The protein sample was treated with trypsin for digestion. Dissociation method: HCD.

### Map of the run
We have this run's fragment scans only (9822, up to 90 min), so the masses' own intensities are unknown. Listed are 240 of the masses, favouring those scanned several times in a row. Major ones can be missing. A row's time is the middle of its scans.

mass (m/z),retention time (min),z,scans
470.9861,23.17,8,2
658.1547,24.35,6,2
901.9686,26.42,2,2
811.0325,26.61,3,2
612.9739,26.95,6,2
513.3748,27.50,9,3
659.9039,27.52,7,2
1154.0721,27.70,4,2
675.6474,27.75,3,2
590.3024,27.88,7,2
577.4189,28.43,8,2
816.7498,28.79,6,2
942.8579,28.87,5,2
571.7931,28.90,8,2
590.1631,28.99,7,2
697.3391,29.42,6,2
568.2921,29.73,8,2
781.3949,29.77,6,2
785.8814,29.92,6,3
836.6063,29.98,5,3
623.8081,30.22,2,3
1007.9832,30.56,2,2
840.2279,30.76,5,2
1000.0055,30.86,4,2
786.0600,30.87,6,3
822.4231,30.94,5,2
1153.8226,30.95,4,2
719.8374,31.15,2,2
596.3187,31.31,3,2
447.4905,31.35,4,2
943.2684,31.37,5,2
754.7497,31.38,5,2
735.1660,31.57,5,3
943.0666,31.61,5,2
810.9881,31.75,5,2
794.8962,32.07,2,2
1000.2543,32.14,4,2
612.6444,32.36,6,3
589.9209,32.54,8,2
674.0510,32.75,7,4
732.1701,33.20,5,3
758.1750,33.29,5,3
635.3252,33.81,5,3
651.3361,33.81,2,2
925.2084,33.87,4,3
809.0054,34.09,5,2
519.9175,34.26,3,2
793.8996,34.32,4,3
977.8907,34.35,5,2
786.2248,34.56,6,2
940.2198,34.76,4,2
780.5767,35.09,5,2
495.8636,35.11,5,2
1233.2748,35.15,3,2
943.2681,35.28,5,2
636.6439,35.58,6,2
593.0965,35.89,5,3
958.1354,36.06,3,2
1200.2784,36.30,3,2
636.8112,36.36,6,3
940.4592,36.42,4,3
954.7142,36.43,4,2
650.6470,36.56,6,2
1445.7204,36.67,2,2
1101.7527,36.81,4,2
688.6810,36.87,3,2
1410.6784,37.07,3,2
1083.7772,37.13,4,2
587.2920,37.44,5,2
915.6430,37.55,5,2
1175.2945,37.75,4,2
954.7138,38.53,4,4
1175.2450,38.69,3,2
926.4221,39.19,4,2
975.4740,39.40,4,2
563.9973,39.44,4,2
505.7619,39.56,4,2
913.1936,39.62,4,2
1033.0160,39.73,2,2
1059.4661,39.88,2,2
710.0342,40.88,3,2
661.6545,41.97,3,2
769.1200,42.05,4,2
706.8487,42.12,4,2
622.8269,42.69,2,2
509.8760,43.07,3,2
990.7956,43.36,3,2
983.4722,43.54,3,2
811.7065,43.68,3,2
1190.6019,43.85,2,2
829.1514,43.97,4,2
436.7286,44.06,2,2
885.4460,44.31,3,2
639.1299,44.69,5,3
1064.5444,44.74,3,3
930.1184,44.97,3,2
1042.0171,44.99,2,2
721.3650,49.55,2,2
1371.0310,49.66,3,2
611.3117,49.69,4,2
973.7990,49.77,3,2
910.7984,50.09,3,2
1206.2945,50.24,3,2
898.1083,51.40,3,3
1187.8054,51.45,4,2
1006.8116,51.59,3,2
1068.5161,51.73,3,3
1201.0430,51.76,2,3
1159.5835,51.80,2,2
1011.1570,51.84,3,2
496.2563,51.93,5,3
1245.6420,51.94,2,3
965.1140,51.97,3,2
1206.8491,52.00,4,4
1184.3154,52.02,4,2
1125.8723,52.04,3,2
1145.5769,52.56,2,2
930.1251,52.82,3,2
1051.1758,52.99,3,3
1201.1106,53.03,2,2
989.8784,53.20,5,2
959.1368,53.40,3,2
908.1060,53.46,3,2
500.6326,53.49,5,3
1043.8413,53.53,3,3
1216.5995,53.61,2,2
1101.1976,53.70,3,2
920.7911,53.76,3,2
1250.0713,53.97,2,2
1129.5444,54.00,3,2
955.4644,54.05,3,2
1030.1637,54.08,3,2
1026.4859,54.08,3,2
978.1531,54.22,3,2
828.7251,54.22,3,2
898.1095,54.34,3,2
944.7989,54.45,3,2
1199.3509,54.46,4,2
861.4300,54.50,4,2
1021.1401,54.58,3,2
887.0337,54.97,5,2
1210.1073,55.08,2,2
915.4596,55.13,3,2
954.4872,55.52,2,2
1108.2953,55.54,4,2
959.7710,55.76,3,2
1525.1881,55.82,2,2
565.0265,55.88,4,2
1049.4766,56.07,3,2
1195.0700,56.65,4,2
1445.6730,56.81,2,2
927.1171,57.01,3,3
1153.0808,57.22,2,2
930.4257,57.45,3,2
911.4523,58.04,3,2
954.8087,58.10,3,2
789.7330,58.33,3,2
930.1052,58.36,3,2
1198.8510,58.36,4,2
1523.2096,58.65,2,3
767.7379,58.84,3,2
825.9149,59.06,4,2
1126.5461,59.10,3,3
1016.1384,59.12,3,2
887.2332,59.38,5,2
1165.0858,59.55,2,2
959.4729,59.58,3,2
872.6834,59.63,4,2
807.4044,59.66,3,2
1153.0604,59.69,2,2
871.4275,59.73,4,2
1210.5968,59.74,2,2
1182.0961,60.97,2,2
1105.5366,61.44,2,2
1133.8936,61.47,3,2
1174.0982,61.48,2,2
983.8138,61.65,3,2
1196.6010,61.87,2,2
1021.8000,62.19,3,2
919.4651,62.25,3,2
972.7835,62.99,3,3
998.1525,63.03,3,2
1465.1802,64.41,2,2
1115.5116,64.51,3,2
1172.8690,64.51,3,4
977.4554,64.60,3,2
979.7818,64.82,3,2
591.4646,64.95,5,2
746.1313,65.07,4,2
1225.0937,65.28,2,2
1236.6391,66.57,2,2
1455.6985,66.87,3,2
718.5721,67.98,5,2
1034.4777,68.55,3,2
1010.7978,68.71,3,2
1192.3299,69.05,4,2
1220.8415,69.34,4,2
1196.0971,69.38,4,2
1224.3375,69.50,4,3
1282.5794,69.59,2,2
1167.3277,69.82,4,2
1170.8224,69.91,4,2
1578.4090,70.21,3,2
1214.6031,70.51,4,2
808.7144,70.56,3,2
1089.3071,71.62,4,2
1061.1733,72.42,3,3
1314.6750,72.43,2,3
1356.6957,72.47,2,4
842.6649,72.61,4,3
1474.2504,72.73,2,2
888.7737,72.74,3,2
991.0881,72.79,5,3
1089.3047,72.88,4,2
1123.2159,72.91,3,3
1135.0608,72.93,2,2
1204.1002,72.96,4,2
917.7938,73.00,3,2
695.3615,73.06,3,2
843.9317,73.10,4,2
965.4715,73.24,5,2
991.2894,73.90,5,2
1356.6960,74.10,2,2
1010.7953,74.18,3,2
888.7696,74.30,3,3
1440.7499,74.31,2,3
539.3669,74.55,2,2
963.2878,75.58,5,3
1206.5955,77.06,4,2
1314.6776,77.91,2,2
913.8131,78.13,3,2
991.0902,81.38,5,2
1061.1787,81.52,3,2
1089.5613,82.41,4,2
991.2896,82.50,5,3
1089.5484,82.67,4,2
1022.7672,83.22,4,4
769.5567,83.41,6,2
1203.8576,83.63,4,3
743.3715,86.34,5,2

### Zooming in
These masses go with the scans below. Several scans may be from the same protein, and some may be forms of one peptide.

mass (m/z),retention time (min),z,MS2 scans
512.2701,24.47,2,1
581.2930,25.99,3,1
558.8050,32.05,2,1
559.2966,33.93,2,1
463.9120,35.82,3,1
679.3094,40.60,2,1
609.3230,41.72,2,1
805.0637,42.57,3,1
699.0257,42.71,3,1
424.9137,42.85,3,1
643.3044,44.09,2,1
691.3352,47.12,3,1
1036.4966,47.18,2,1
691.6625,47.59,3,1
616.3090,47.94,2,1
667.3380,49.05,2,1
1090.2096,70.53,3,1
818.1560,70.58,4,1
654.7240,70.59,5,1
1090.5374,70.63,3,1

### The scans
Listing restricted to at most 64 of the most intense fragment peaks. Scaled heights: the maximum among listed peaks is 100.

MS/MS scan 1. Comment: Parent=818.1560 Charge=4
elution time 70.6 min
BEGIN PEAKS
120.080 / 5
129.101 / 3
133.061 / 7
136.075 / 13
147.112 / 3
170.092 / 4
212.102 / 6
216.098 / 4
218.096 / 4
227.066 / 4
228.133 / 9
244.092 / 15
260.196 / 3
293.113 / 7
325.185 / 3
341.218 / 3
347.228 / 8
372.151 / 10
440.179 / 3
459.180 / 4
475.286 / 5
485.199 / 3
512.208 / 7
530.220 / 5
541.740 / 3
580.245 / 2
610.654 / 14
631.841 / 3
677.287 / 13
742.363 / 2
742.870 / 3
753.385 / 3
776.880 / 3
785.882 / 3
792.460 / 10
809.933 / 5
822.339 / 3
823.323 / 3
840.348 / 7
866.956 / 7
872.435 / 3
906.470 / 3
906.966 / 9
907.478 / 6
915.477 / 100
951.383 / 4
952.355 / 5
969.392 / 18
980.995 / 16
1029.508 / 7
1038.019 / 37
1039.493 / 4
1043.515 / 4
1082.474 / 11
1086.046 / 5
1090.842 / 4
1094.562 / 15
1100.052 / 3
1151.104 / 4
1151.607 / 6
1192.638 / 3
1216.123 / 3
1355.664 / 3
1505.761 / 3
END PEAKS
Likeliest peptide: DQQSAFYEILNMPNLNEAQRN[+0.9840]GFIQSLK - good, 95%
Fragment annotation:
915.477 y16++
1038.019 y18++
969.392 b8+
980.995 y17++
1094.562 y19++
244.092 b2+
610.654 y16+++
677.287 b6+
136.075 imm(Y)
1082.474 b9+
792.460 y7+
372.151 b3+
906.966 y16-NH3++
228.133 internal LN
347.228 y3+
293.113 internal YE
1029.508 y18-NH3++
840.348 b7+
512.208 b5-H2O+
866.956 y15++
1151.607 y20++ isotope
212.102 internal PN
907.478 y8+
809.933 y14++
120.080 imm(F)
952.355 b8-NH3+
475.286 y4+
1086.046 y19-NH3++
530.220 b5+
951.383 b8-H2O+
227.066 b2-NH3+
216.098 a2+
1151.104 y20++
459.180 b4+
147.112 y1+
753.385 y13++
1505.761 y13+
325.185 internal PNL
822.339 b7-H2O+
823.323 b7-NH3+
440.179 internal FYE
906.470 y16-H2O++
260.196 y2+
341.218 internal ILN
631.841 y11++
129.101 y1-H2O+

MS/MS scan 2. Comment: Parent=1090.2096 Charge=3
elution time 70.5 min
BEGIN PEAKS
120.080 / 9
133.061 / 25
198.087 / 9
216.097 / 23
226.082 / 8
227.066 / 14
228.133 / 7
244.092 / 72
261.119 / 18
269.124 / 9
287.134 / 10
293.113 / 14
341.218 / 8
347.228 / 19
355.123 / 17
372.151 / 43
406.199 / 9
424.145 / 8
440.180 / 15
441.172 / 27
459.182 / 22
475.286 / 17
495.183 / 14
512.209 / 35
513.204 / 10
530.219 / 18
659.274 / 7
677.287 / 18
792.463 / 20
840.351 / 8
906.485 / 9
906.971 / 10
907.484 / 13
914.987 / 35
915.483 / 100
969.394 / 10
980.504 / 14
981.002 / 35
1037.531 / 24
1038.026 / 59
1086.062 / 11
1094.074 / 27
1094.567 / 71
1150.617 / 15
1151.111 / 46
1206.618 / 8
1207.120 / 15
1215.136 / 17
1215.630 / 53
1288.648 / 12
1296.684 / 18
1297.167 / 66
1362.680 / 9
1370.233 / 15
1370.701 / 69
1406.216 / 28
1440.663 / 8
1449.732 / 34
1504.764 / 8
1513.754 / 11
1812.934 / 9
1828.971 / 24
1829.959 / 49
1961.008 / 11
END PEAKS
Relative to scan 1, the neutral mass is about 0.99 Da lighter. The peaks in common include scan 1's b4+, b5+, b6+, b7+, b8+, y3+, y4+ and y7+. Moved by the same mass, divided by the ion's charge: that scan's y16++ to 914.987, y17++ to 980.504, y18++ to 1037.531, y19++ to 1094.074, y20++ to 1150.617.
Likeliest peptide: DQQSAFYEILNMPNLNEAQRNGFIQSLK - firm, 99%
Fragment annotation:
244.092 b2+
1038.026 y18++ isotope
1829.959 y16+ isotope
372.151 b3+
512.209 b5-H2O+
914.987 y16++
1094.074 y19++
441.172 b4-H2O+
1037.531 y18++
1828.971 y16+
216.097 a2+
459.182 b4+
792.463 y7+
347.228 y3+
530.219 b5+
677.287 b6+
475.286 y4+
1215.136 y21++
355.123 b3-NH3+
1207.120 y21-NH3++ isotope
1150.617 y20++
440.180 internal FYE
293.113 internal YE
980.504 y17++
227.066 b2-NH3+
287.134 internal QSA
969.394 b8+
120.080 imm(F)
406.199 internal YEI
269.124 internal QSA-H2O
906.485 y16-NH3++
840.351 b7+
1206.618 y21-NH3++
226.082 b2-H2O+
341.218 internal ILN
1440.663 b12+
659.274 b6-H2O+
228.133 internal LN

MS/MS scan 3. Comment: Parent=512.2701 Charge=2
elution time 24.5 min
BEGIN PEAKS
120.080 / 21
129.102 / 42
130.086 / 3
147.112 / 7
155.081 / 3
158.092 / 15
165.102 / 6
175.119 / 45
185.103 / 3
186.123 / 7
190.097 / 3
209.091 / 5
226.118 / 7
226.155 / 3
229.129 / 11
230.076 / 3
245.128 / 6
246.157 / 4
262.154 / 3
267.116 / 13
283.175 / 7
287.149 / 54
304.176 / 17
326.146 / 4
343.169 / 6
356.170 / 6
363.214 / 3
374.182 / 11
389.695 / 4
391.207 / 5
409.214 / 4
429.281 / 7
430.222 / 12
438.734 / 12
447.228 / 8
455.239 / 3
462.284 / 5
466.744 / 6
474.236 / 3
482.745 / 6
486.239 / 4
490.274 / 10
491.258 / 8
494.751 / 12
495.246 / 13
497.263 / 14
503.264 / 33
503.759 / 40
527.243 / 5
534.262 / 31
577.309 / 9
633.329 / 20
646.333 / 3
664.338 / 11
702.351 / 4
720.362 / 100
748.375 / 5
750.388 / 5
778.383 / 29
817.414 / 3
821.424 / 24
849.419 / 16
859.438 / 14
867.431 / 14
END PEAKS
Likeliest peptide: FRSVSSNAR - firm, 99%
Fragment annotation:
720.362 y7+
287.149 b2-NH3+
175.119 y1+
503.759 precursor-NH3++
503.264 precursor-H2O++
534.262 y5+
778.383 b7+
821.424 a8+
120.080 imm(F)
633.329 y6+
304.176 b2+
849.419 b8+
158.092 y1-NH3+
859.438 y8-NH3+
430.222 y8-NH3++
438.734 y8++
374.182 b3-NH3+
229.129 y2-NH3+
664.338 b6+
490.274 b4+
577.309 b5+
447.228 y4+
343.169 y3-NH3+
391.207 b3+
462.284 a4+
750.388 a7+
702.351 y7-H2O+
246.157 y2+
389.695 b7++
646.333 b6-H2O+
363.214 a3+

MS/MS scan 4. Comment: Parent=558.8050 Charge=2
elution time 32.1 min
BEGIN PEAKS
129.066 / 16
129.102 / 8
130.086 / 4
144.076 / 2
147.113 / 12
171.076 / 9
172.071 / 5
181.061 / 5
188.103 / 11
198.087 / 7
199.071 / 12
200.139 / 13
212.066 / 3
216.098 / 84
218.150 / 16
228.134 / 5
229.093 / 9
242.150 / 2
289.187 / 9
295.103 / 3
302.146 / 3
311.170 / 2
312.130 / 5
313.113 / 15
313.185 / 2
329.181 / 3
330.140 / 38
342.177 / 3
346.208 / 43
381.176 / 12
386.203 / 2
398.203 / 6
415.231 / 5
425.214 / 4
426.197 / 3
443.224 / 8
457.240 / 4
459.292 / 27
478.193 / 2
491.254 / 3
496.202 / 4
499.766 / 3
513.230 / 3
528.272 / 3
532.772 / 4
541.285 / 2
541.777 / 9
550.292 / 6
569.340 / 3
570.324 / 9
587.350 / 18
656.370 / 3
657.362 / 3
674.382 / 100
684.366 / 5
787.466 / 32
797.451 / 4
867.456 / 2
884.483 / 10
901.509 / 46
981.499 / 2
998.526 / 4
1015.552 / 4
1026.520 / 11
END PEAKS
Likeliest peptide: TNNLSQIGAAK - firm, 99%
Fragment annotation:
674.382 y7+
216.098 b2+
901.509 y9+
346.208 y4+
330.140 b3+
787.466 y8+
459.292 y5+
587.350 y6+
129.066 internal GA
218.150 y2+
313.113 b3-NH3+
200.139 y2-H2O+
199.071 b2-NH3+
147.113 y1+
188.103 a2+
884.483 y9-NH3+
570.324 y6-NH3+
229.093 internal NN
289.187 y3+
129.102 y1-H2O+
443.224 b4+
198.087 b2-H2O+
550.292 precursor-NH3++
228.134 internal NL
312.130 b3-H2O+
415.231 a4+
998.526 y10-NH3+
130.086 y1-NH3+
425.214 b4-H2O+
1015.552 y10+
329.181 y4-NH3+
342.177 internal NNL
302.146 a3+
656.370 y7-H2O+
426.197 b4-NH3+
657.362 y7-NH3+
499.766 y10-NH3++
513.230 b5-NH3+
242.150 internal QI
313.185 internal IGAA
386.203 internal SQIG

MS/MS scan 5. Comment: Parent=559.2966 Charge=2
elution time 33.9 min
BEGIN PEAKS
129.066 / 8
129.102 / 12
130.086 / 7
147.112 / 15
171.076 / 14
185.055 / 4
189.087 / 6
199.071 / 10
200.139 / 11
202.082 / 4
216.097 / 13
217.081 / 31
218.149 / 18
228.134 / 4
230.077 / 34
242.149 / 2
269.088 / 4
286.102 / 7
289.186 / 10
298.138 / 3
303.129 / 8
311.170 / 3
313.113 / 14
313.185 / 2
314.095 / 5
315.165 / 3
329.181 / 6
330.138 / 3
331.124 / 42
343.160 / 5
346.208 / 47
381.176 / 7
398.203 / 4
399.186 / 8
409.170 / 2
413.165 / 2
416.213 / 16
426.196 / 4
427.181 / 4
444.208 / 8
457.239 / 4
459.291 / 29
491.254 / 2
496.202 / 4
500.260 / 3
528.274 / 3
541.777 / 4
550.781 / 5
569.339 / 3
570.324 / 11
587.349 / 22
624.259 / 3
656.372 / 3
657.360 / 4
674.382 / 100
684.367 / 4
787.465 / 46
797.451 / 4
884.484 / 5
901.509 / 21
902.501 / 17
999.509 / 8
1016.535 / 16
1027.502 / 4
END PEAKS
Compared with scan 4, this peptide measures about 0.98 Da heavier. The peaks in common include scan 4's y2+, y3+, y4+, y5+, y6+, y7+, y8+ and y9+. Moved by the same mass: that scan's b2+ to 217.081, b3+ to 331.124, b4+ to 444.208, y10+ to 1016.535.
Likeliest peptide: TN[+0.9840]NLSQIGAAK - fair, 65%; alternatively TNN[+0.9840]LSQIGAAK - speculative, 30%
Same sequence; the site is what is uncertain.
Fragment annotation (first sequence):
674.382 y7+
346.208 y4+
787.465 y8+
331.124 b3+
230.077 internal N[+0.9840]N
217.081 b2+
459.291 y5+
587.349 y6+
901.509 y9+
218.149 y2+
416.213 a4+
1016.535 y10+
147.112 y1+
313.113 b3-H2O+
216.097 internal SQ
129.102 y1-H2O+
200.139 y2-H2O+
570.324 y6-NH3+
199.071 b2-H2O+
289.186 y3+
303.129 a3+
999.509 y10-NH3+
444.208 b4+
129.066 internal GA
130.086 y1-NH3+
189.087 a2+
329.181 y4-NH3+
550.781 precursor-NH3++
314.095 b3-NH3+
343.160 internal N[+0.9840]NL
884.484 y9-NH3+
426.196 b4-H2O+
202.082 internal N[+0.9840]N-CO
228.134 internal NL
427.181 b4-NH3+
657.360 y7-NH3+
315.165 internal NLS
500.260 y10-NH3++
656.372 y7-H2O+
313.185 internal IGAA
242.149 internal QI

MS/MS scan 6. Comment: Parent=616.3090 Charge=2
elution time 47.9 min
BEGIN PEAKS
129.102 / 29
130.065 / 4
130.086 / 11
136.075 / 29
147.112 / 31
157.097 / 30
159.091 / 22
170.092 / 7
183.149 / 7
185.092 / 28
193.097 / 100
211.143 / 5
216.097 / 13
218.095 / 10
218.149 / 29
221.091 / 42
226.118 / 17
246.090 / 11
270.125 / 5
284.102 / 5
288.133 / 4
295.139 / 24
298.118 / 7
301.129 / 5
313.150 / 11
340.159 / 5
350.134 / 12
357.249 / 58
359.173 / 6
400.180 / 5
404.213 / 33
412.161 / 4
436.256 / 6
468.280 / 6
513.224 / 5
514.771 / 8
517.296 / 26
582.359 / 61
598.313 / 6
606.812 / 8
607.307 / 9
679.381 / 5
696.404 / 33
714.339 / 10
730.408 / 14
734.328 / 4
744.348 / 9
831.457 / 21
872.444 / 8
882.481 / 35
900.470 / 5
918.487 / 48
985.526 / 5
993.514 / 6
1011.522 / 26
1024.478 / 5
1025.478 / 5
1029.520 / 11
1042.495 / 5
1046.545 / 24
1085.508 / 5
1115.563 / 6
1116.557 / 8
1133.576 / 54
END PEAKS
Likeliest peptide: GYEWNPQPIK - firm, 99%
Fragment annotation:
193.097 a2+
582.359 y5+
357.249 y3+
221.091 b2+
882.481 y7+
696.404 y6+
147.112 y1+
129.102 y1-H2O+
136.075 imm(Y)
1011.522 y8+
159.091 imm(W)
226.118 internal PQ
350.134 b3+
130.086 y1-NH3+
607.307 precursor-H2O++
183.149 internal PI-CO
436.256 internal PQPI
468.280 y4-NH3+
993.514 y8-H2O+
301.129 internal WN
211.143 internal PI
340.159 internal NPQ
1085.508 b9+
679.381 y6-NH3+

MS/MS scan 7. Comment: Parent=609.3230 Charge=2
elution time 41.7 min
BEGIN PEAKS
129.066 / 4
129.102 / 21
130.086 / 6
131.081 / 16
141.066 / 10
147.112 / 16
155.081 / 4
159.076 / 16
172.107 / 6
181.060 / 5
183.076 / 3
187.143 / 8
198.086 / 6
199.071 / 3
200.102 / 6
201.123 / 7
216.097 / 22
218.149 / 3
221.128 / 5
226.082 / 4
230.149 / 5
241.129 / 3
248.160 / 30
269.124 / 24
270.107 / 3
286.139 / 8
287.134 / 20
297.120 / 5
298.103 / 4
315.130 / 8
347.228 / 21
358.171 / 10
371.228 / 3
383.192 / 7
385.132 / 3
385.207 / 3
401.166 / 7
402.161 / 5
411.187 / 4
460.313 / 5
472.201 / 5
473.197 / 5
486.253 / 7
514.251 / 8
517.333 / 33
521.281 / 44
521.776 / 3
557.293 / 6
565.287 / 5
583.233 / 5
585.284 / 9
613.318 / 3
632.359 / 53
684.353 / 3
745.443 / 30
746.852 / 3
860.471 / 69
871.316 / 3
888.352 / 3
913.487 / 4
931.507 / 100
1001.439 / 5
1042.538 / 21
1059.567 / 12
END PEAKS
Likeliest peptide: ASQADIDGLVTK - firm, 99%
Fragment annotation:
931.507 y9+
860.471 y8+
632.359 y6+
521.281 y10-H2O++
517.333 y5+
745.443 y7+
248.160 y2+
269.124 b3-H2O+
216.097 internal SQ
347.228 y3+
129.102 y1-H2O+
1042.538 y10-NH3+
287.134 b3+
147.112 y1+
131.081 a2+
159.076 b2+
1059.567 y10+
358.171 b4+
141.066 b2-H2O+
286.139 internal IDG
315.130 internal QAD
401.166 internal DIDG
201.123 internal VT
200.102 internal QA
130.086 y1-NH3+
198.086 internal SQ-H2O
172.107 internal QA-CO
402.161 internal SQAD
473.197 b5+
565.287 y11-NH3++
460.313 y4+
230.149 y2-H2O+
385.207 internal DGLV
270.107 b3-NH3+
371.228 internal GLVT
521.776 y10-NH3++

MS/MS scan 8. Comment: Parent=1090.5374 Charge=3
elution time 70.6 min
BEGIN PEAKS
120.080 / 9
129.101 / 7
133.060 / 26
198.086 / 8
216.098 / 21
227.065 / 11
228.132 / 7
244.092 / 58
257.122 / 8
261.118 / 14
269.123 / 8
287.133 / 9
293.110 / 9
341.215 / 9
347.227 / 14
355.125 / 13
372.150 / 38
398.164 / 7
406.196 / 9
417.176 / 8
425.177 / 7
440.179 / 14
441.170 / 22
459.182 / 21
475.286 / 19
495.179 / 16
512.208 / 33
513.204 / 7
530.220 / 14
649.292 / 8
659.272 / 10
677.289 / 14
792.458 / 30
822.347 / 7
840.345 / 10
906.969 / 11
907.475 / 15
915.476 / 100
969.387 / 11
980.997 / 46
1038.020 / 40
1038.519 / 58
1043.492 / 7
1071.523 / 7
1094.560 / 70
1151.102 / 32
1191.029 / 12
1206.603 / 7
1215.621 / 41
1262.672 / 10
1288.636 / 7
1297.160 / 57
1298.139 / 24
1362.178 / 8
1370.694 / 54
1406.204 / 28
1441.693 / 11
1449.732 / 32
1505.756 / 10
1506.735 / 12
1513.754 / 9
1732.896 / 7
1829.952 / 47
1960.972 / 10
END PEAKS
Same neutral mass as scan 1, in a different charge state and at about the same time. Shared peaks include scan 1's y7+, y8+, y13+, y16++, y17++, y18++, y19++ and y20++.
Likeliest peptide: DQQSAFYEILNMPNLNEAQRN[+0.9840]GFIQSLK - good, 95%
Fragment annotation:
915.476 y16++
1094.560 y19++
244.092 b2+
1038.519 y18++ isotope
1297.160 y22++
1370.694 y23++
1829.952 y16+
980.997 y17++
1215.621 y21++
1038.020 y18++
372.150 b3+
512.208 b5-H2O+
1151.102 y20++
1449.732 y25++
792.458 y7+
1406.204 y24++
441.170 b4-H2O+
216.098 a2+
459.182 b4+
475.286 y4+
907.475 y8+
347.227 y3+
677.289 b6+
530.220 b5+
440.179 internal FYE
355.125 b3-NH3+
969.387 b8+
227.065 b2-NH3+
906.969 y16-NH3++
1960.972 y17+
1505.756 y13+
1262.672 y11+
840.345 b7+
659.272 b6-H2O+
1513.754 y26++
293.110 internal YE
341.215 internal ILN
406.196 internal YEI
120.080 imm(F)
287.133 internal QSA
269.123 internal QSA-H2O
649.292 a6+
1362.178 y23-NH3++
257.122 internal QQ
1206.603 y21-H2O++
1732.896 y15+
822.347 b7-H2O+
1288.636 y22-NH3++
228.132 internal LN
129.101 y1-H2O+

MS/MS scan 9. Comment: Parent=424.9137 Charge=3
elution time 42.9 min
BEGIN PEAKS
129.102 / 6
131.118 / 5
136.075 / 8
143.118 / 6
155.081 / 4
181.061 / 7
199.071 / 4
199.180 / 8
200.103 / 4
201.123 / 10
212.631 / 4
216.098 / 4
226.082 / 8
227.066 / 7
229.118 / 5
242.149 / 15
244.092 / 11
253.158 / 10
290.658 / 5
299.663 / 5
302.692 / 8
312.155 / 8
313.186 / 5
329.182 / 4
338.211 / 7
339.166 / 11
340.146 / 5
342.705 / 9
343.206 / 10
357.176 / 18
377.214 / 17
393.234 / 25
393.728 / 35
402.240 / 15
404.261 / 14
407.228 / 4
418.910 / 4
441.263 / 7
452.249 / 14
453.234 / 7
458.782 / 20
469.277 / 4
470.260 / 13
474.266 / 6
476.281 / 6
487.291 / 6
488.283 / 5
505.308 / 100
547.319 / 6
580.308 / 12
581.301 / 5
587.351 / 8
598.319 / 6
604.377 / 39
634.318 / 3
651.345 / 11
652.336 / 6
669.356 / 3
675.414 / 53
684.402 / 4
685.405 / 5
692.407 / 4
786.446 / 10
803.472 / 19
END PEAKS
Likeliest peptide: QDIIQAVTTRK - firm, 99%
Fragment annotation:
505.308 y4+
675.414 y6+
604.377 y5+
393.728 y7-NH3++
393.234 y7-H2O++
458.782 y8++
803.472 y7+
357.176 b3+
402.240 y7++
242.149 internal IQ
452.249 b4-H2O+
404.261 y3+
470.260 b4+
580.308 b5-H2O+
651.345 b6-H2O+
244.092 b2+
339.166 b3-H2O+
786.446 y7-NH3+
253.158 y4++
201.123 internal VT
587.351 y5-NH3+
302.692 y5++
226.082 b2-H2O+
338.211 y6++
227.066 b2-NH3+
453.234 b4-NH3+
652.336 b6-NH3+
598.319 b5+
129.102 y1-H2O+
488.283 y4-NH3+
313.186 internal IQA
229.118 internal DI
340.146 b3-NH3+
200.103 internal QA
418.910 precursor-H2O+++
329.182 a3+
216.098 a2+
669.356 b6+

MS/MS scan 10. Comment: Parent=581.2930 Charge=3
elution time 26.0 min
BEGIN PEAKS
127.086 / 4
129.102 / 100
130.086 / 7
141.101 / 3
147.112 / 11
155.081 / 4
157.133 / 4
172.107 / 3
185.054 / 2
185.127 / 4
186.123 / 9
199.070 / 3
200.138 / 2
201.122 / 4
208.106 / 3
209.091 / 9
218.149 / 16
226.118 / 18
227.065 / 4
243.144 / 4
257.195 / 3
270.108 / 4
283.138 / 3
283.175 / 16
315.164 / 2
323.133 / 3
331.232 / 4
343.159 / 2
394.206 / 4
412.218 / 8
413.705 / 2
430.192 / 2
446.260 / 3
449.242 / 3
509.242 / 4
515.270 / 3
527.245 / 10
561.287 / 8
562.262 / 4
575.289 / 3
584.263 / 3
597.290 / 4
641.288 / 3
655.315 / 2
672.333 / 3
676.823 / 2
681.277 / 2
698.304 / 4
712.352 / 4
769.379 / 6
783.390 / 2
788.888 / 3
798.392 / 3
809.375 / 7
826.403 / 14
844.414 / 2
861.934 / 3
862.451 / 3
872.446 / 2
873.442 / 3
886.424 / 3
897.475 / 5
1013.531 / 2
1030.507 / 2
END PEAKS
Likeliest peptide: unidentified

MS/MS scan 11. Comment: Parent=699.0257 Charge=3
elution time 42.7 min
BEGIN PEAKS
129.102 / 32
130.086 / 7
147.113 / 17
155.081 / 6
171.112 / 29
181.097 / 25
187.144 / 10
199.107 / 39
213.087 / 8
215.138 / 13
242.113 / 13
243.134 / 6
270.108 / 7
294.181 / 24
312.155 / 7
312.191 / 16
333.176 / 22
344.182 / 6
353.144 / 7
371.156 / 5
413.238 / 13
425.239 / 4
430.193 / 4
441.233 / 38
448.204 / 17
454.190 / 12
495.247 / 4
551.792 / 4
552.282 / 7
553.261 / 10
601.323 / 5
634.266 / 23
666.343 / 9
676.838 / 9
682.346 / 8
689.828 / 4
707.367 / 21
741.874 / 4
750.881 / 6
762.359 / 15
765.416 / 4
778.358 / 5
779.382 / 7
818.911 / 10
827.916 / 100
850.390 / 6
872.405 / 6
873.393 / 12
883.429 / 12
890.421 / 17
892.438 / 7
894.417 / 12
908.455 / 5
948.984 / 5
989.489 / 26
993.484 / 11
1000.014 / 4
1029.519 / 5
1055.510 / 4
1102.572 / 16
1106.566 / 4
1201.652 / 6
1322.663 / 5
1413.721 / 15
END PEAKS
Likeliest peptide: PTLEPGSPDVIVQKGEDGEK - firm, 99%
Fragment annotation:
827.916 y16++
199.107 b2+
441.233 b4+
129.102 y1-H2O+
171.112 a2+
989.489 y9+
181.097 b2-H2O+
294.181 b3-H2O+
634.266 y6+
333.176 y3+
707.367 y13++
147.113 y1+
448.204 y4+
890.421 y8+
312.191 b3+
1102.572 y10+
762.359 y7+
1413.721 y13+
242.113 internal PGS
413.238 a4+
215.138 internal TL
873.393 y8-NH3+
894.417 b9+
454.190 internal PGSPD
883.429 y17-H2O++
993.484 b10+
818.911 y16-H2O++
553.261 internal PGSPDV
187.144 internal TL-CO
682.346 b7+
213.087 internal PD
130.086 y1-NH3+
312.155 internal PDV
892.438 y17++
1201.652 y11+
243.134 internal LE
155.081 internal PG
750.881 y14++
872.405 y8-H2O+
344.182 internal TLE
371.156 internal EPGS
948.984 y18++
601.323 y11++
495.247 y9++
430.193 y4-H2O+
1106.566 b11+
425.239 internal PDVI
551.792 y10++
741.874 y14-H2O++

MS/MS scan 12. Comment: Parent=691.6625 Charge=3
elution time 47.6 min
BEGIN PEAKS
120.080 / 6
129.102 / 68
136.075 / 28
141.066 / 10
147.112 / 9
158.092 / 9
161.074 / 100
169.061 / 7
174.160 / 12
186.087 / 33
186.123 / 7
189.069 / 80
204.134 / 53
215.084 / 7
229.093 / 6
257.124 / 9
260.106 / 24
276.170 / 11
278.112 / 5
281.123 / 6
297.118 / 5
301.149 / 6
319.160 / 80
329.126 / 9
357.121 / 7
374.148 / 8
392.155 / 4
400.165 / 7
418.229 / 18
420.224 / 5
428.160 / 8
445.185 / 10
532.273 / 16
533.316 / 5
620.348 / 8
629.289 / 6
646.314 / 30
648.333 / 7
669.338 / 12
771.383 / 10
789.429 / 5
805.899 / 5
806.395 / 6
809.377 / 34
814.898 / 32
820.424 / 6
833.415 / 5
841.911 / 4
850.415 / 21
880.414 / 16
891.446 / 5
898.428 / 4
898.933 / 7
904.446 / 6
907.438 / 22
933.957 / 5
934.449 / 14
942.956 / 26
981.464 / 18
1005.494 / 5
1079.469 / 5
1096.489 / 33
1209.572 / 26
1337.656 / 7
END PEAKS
Likeliest peptide: GMANASGFKIDTAYNNVN[+0.9840]GK - firm, 99%
Fragment annotation:
161.074 a2+
319.160 y3+
189.069 b2+
129.102 y1-H2O+
204.134 y2+
809.377 y7+
186.087 internal AN
1096.489 y10+
814.898 y15++
646.314 y6+
136.075 imm(Y)
942.956 y18++
1209.572 y11+
260.106 b3+
907.438 y17++
850.415 y16++
418.229 y4+
981.464 y9+
532.273 y5+
880.414 y8+
934.449 y18-NH3++
669.338 y12++
276.170 internal FK
771.383 y14++
445.185 b5+
147.112 y1+
158.092 internal AN-CO
257.124 internal ANA
374.148 b4+
428.160 b5-NH3+
357.121 b4-NH3+
1337.656 y12+
898.933 y17-H2O++ isotope
186.123 y2-H2O+
301.149 y3-H2O+
806.395 y15-H2O++ isotope
629.289 y6-NH3+
229.093 internal NN
120.080 imm(F)
278.112 internal YN
805.899 y15-H2O++
420.224 internal SGFK
933.957 y18-H2O++
1079.469 y10-NH3+
392.155 internal YNN
898.428 y17-H2O++

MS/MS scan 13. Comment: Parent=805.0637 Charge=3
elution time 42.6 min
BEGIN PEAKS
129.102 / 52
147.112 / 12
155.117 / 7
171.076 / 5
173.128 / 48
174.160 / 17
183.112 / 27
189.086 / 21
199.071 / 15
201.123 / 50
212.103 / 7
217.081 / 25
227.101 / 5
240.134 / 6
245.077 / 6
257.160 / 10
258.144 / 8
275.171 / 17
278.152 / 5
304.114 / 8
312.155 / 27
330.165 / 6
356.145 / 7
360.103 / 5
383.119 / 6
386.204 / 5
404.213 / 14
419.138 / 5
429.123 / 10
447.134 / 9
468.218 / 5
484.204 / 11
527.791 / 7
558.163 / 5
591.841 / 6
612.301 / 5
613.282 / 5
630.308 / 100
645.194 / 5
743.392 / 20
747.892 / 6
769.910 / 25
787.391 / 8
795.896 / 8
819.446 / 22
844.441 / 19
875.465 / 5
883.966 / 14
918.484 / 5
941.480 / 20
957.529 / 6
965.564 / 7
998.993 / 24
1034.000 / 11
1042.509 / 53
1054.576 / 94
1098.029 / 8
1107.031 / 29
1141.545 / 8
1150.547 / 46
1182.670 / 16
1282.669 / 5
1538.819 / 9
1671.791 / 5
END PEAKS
Likeliest peptide: LSESDDEVNNQKPLTLPEEQK - firm, 99%
Fragment annotation:
630.308 y5+
1054.576 y9+
1042.509 y18++
129.102 y1-H2O+
201.123 b2+
173.128 a2+
1150.547 y20++
1107.031 y19++
183.112 b2-H2O+
312.155 b3-H2O+
217.081 internal SE
769.910 y13++
998.993 y17++
819.446 y14++
189.086 internal SE-CO
743.392 y6+
941.480 y16++
844.441 y7+
275.171 y2+
1182.670 y10+
199.071 internal SE-H2O
883.966 y15++
404.213 y3+
147.112 y1+
484.204 internal PEEQ
1034.000 y18-NH3++
257.160 y2-H2O+
447.134 internal ESDD
1538.819 y13+
1141.545 y20-H2O++
1098.029 y19-H2O++
304.114 internal SES
258.144 y2-NH3+
356.145 internal PEE
527.791 y9++
957.529 y8+
591.841 y10++
245.077 internal DE
330.165 b3+
612.301 y5-H2O+
613.282 y5-NH3+
419.138 internal SESD
386.204 y3-H2O+
227.101 internal PE
360.103 internal DDE

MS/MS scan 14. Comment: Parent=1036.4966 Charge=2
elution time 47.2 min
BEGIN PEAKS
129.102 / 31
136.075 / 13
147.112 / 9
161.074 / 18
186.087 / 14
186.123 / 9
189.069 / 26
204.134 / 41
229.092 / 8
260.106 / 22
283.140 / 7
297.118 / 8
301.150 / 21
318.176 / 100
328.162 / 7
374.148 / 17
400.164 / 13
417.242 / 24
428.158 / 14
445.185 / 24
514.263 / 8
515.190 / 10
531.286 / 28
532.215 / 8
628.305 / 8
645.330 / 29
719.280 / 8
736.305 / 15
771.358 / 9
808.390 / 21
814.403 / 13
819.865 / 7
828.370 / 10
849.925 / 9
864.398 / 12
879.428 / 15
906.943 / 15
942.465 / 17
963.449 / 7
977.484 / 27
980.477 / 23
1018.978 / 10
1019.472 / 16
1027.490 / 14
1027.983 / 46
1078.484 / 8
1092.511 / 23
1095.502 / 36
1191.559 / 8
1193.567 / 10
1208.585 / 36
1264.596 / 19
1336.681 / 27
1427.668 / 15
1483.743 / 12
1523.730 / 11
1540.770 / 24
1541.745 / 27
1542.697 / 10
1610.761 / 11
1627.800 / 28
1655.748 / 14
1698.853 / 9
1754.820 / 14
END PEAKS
Compared with scan 12, the neutral mass is about 0.99 Da lighter. Recurring here: that scan's b2+, b3+, b4+, b5+, y1+ and y2+. Shifted by that mass: scan 12's y3+ to 318.176, y4+ to 417.242, y5+ to 531.286, y6+ to 645.330, y7+ to 808.390.
Likeliest peptide: GMANASGFKIDTAYNNVNGK - firm, 99%
Fragment annotation:
318.176 y3+
1027.983 precursor-NH3++
204.134 y2+
1095.502 y10+
1208.585 y11+
129.102 y1-H2O+
645.330 y6+
1627.800 y15+
531.286 y5+
977.484 b10+
1336.681 y12+
189.069 b2+
417.242 y4+
1540.770 y14+
445.185 b5+
1092.511 b11+
980.477 y9+
260.106 b3+
301.150 y3-NH3+
808.390 y7+
1264.596 b13+
161.074 a2+
942.465 y18++
374.148 b4+
1427.668 b14+
879.428 y8+
736.305 b8+
906.943 y17++
1655.748 b16+
1754.820 b17+
186.087 internal AN
428.158 b5-NH3+
1027.490 precursor-H2O++
814.403 y15++
136.075 imm(Y)
864.398 b9+
1483.743 y13+
515.190 b6-NH3+
1193.567 b12+
828.370 b16++
186.123 y2-H2O+
849.925 y16++
147.112 y1+
771.358 b15++
1698.853 y16+
719.280 b8-NH3+
229.092 internal NN
532.215 b6+
628.305 y6-NH3+
1191.559 y11-NH3+
1078.484 y10-NH3+
514.263 y5-NH3+
819.865 b16-NH3++
963.449 b19++
328.162 internal NNV

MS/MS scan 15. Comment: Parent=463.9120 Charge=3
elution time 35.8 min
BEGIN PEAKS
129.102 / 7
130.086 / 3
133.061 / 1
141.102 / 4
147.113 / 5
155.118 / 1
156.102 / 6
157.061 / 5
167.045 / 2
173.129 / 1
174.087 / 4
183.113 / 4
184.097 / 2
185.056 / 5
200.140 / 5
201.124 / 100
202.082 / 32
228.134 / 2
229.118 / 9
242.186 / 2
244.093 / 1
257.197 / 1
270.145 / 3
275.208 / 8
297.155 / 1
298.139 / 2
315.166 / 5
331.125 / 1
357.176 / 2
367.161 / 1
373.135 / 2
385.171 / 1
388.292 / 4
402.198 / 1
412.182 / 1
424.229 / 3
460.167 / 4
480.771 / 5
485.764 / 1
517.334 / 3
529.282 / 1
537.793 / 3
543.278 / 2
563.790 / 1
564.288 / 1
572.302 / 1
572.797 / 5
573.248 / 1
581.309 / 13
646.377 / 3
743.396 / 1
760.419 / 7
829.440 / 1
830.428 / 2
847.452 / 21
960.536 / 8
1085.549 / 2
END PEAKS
Likeliest peptide: DISNLSNEEIKK - firm, 99%
Fragment annotation:
201.124 a2+
202.082 internal SN
847.452 y7+
581.309 y10++
229.118 b2+
275.208 y2+
960.536 y8+
129.102 y1-H2O+
760.419 y6+
147.113 y1+
480.771 y8++
200.140 internal NL-CO
315.166 internal ISN
572.797 y10-NH3++
174.087 internal SN-CO
388.292 y3+
460.167 internal SNEE
517.334 y4+
537.793 y9++
646.377 y5+
424.229 y7++
130.086 y1-NH3+
543.278 b5+
373.135 internal NEE
830.428 y7-NH3+
298.139 b3-H2O+
242.186 internal IK
228.134 internal NL
244.093 internal NE
257.197 y2-H2O+
743.396 y6-NH3+
529.282 y9-NH3++
572.302 y10-H2O++
829.440 y7-H2O+
297.155 internal ISN-H2O
331.125 internal SNE
402.198 internal SNLS
412.182 b4-H2O+

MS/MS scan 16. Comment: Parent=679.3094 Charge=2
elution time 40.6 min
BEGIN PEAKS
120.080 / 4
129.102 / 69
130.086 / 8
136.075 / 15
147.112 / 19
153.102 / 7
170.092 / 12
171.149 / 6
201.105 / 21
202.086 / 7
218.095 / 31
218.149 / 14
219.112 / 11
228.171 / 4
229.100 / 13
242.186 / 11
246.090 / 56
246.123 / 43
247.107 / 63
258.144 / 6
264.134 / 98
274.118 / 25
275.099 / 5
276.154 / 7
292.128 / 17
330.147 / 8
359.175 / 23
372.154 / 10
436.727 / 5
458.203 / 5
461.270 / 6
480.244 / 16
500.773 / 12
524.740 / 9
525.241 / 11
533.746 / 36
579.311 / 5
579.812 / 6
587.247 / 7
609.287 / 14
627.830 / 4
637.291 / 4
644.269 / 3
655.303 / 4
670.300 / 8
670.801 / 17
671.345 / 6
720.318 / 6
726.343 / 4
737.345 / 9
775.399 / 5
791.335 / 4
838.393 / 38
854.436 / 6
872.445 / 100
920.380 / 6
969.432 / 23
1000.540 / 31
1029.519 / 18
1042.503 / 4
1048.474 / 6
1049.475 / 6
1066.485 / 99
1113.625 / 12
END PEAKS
Likeliest peptide: QYPMTQEGFEK - firm, 99%
Fragment annotation:
1066.485 y9+
264.134 a2+
129.102 y1-H2O+
838.393 y7+
533.746 y9++
274.118 b2-H2O+
969.432 y8+
201.105 internal PM-CO
147.112 y1+
292.128 b2+
480.244 y4+
136.075 imm(Y)
609.287 y5+
229.100 internal PM
525.241 y9-H2O++ isotope
372.154 b3-NH3+
737.345 y6+
524.740 y9-H2O++
130.086 y1-NH3+
670.300 precursor-H2O++
330.147 internal PMT
276.154 y2+
587.247 internal PMTQE
258.144 y2-H2O+
1049.475 y9-H2O+ isotope
720.318 y6-NH3+
1048.474 y9-H2O+
275.099 b2-NH3+
458.203 internal PMTQ
120.080 imm(F)
644.269 internal PMTQEG

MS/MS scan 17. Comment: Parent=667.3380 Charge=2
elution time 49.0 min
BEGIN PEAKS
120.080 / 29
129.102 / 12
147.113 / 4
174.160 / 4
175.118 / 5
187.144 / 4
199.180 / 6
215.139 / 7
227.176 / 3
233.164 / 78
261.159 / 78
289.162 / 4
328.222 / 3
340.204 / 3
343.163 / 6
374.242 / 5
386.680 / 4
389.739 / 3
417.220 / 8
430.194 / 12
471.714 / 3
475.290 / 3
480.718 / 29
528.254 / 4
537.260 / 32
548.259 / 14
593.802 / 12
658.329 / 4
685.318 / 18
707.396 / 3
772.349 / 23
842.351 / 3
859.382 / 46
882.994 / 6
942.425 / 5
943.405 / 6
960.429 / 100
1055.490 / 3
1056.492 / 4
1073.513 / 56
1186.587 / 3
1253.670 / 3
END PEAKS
Likeliest peptide: FLITSSHMQNR - firm, 99%
Fragment annotation:
960.429 y8+
233.164 a2+
261.159 b2+
1073.513 y9+
859.382 y7+
537.260 y9++
120.080 imm(F)
480.718 y8++
772.349 y6+
685.318 y5+
548.259 y4+
430.194 y7++
593.802 y10++
417.220 y3+
215.139 internal IT
943.405 y8-NH3+
199.180 internal LI-CO
343.163 y5++
942.425 y8-H2O+
374.242 b3+
175.118 y1+
658.329 precursor-H2O++
289.162 y2+
1056.492 y9-NH3+
187.144 internal IT-CO
386.680 y6++
528.254 y9-H2O++
475.290 b4+
842.351 y7-NH3+
471.714 y8-H2O++
1186.587 y10+
328.222 internal LIT
227.176 internal LI

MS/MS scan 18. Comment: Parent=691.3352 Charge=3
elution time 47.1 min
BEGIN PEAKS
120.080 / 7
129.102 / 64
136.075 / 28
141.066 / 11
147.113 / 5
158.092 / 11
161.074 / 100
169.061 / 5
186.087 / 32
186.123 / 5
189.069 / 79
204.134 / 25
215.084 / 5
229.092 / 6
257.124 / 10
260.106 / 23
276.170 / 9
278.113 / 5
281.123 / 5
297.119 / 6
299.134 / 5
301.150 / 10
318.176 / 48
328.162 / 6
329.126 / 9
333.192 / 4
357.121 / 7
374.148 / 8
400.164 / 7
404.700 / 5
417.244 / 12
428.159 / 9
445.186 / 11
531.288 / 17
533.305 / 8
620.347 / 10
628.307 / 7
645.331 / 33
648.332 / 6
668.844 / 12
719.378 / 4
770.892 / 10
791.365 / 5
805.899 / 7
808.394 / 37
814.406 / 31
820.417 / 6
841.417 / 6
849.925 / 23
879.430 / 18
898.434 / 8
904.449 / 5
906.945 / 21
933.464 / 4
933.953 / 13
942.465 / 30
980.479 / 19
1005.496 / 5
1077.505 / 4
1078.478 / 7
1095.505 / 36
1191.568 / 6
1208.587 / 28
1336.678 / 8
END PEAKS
The same neutral mass as scan 14, at another charge and at about the same time. Shared peaks include scan 14's y9+, y10+, y11+, y12+, y15++, y16++, y17++ and y18++.
Likeliest peptide: GMANASGFKIDTAYNNVNGK - firm, 99%
Fragment annotation:
161.074 a2+
189.069 b2+
129.102 y1-H2O+
318.176 y3+
808.394 y7+
1095.505 y10+
645.331 y6+
186.087 internal AN
814.406 y15++
942.465 y18++
136.075 imm(Y)
1208.587 y11+
204.134 y2+
260.106 b3+
849.925 y16++
906.945 y17++
980.479 y9+
879.430 y8+
531.288 y5+
933.953 y18-NH3++
668.844 y12++
417.244 y4+
158.092 internal AN-CO
445.186 b5+
257.124 internal ANA
770.892 y14++
301.150 y3-NH3+
428.159 b5-NH3+
276.170 internal FK
374.148 b4+
1336.678 y12+
898.434 y17-NH3++
805.899 y15-NH3++
357.121 b4-NH3+
628.307 y6-NH3+
120.080 imm(F)
1078.478 y10-NH3+
328.162 internal NNV
841.417 y16-NH3++
1191.568 y11-NH3+
229.092 internal NN
278.113 internal YN
186.123 y2-H2O+
791.365 y7-NH3+
147.113 y1+
404.700 y7++
333.192 internal GFK
933.464 y18-H2O++

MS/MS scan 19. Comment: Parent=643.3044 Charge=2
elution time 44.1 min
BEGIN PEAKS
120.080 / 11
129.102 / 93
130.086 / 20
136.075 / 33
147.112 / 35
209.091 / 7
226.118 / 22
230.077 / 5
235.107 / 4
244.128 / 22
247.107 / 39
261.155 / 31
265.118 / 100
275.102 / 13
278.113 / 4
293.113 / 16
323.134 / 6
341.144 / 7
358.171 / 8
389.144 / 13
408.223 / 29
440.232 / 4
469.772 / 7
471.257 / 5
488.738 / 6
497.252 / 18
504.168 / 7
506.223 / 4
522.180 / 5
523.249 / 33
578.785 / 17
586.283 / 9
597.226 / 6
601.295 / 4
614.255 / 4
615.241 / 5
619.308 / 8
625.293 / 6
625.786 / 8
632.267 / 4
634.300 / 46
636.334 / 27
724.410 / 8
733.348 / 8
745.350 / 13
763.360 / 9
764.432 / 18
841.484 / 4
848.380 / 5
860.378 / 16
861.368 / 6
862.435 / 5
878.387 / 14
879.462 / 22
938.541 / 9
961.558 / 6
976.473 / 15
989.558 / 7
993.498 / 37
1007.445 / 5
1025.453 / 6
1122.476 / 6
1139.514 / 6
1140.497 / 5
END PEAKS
Likeliest peptide: EYNDKIDFNK - firm, 99%
Fragment annotation:
265.118 a2+
129.102 y1-H2O+
634.300 precursor-H2O++
993.498 y8+
147.112 y1+
136.075 imm(Y)
523.249 y4+
261.155 y2+
408.223 y3+
636.334 y5+
244.128 y2-NH3+
879.462 y7+
130.086 y1-NH3+
764.432 y6+
497.252 y8++
578.785 y9++
293.113 b2+
860.378 b7-H2O+
976.473 y8-NH3+
878.387 b7+
389.144 b3-H2O+
275.102 b2-H2O+
745.350 b6-H2O+
120.080 imm(F)
763.360 b6+
619.308 y5-NH3+
358.171 internal NDK
504.168 b4-H2O+
488.738 y8-NH3++
1025.453 b8+
1122.476 b9-NH3+
861.368 b7-NH3+
230.077 internal ND
471.257 internal NDKI
1007.445 b8-H2O+
522.180 b4+
862.435 y7-NH3+
440.232 y7++
632.267 b5-H2O+
278.113 internal YN
506.223 y4-NH3+

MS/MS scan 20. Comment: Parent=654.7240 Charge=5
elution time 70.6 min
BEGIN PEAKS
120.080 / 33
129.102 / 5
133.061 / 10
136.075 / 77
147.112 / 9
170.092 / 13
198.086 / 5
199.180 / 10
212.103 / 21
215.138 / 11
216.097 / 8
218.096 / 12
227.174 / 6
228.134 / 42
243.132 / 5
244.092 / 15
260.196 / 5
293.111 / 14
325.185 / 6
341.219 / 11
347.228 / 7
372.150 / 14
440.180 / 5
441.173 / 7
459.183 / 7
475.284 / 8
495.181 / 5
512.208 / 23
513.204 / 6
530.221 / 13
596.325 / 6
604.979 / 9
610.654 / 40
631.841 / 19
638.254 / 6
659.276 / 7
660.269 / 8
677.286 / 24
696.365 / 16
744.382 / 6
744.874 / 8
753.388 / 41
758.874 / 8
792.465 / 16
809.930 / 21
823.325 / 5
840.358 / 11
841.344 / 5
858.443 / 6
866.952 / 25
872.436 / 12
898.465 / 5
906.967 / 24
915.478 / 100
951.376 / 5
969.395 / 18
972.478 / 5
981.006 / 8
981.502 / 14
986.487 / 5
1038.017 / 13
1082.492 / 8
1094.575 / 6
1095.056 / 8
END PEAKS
The same neutral mass as scan 8, at another charge and at about the same time. Recurring here: scan 8's b8+, y3+, y4+, y7+, y16++, y17++, y18++ and y19++.
Likeliest peptide: DQQSAFYEILNMPNLNEAQRN[+0.9840]GFIQSLK - good, 90%; alternatively DQQSAFYEILNMPNLNEAQ[+0.9840]RNGFIQSLK - speculative, 5%
Same sequence; the site is what is uncertain.
Fragment annotation (first sequence):
915.478 y16++
136.075 imm(Y)
228.134 internal LN
753.388 y13++
610.654 y16+++
120.080 imm(F)
866.952 y15++
677.286 b6+
906.967 y16-NH3++
512.208 b5-H2O+
212.103 internal PN
809.930 y14++
631.841 y11++
969.395 b8+
696.365 y12++
792.465 y7+
244.092 b2+
981.502 y17++ isotope
372.150 b3+
293.111 internal YE
530.221 b5+
1038.017 y18++
840.358 b7+
341.219 internal ILN
215.138 internal EI-CO
199.180 internal IL-CO
147.112 y1+
744.874 y13-NH3++
981.006 y17++
216.097 a2+
1082.492 b9+
475.284 y4+
660.269 b6-NH3+
347.228 y3+
459.183 b4+
659.276 b6-H2O+
441.173 b4-H2O+
325.185 internal PNL
1094.575 y19++
858.443 y15-NH3++
227.174 internal IL
744.382 y13-H2O++
596.325 y10++
260.196 y2+
823.325 b7-NH3+
243.132 internal EI
129.102 y1-H2O+
440.180 internal FYE
972.478 y17-NH3++
951.376 b8-H2O+

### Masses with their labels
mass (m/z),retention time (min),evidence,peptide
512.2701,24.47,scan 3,FRSVSSNAR
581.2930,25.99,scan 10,unknown
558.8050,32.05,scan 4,TNNLSQIGAAK
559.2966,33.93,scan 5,TN[+0.9840]NLSQIGAAK (site uncertain)
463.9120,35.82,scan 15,DISNLSNEEIKK
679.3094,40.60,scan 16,QYPMTQEGFEK
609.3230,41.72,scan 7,ASQADIDGLVTK
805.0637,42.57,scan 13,LSESDDEVNNQKPLTLPEEQK
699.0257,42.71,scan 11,PTLEPGSPDVIVQKGEDGEK
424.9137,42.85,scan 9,QDIIQAVTTRK
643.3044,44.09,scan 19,EYNDKIDFNK
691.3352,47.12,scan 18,GMANASGFKIDTAYNNVNGK
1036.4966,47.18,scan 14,GMANASGFKIDTAYNNVNGK
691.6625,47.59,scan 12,GMANASGFKIDTAYNNVN[+0.9840]GK
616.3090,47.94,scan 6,GYEWNPQPIK
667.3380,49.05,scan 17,FLITSSHMQNR
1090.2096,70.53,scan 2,DQQSAFYEILNMPNLNEAQRNGFIQSLK
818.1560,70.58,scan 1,DQQSAFYEILNMPNLNEAQRN[+0.9840]GFIQSLK
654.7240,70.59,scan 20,DQQSAFYEILNMPNLNEAQRN[+0.9840]GFIQSLK (site uncertain)
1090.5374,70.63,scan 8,DQQSAFYEILNMPNLNEAQRN[+0.9840]GFIQSLK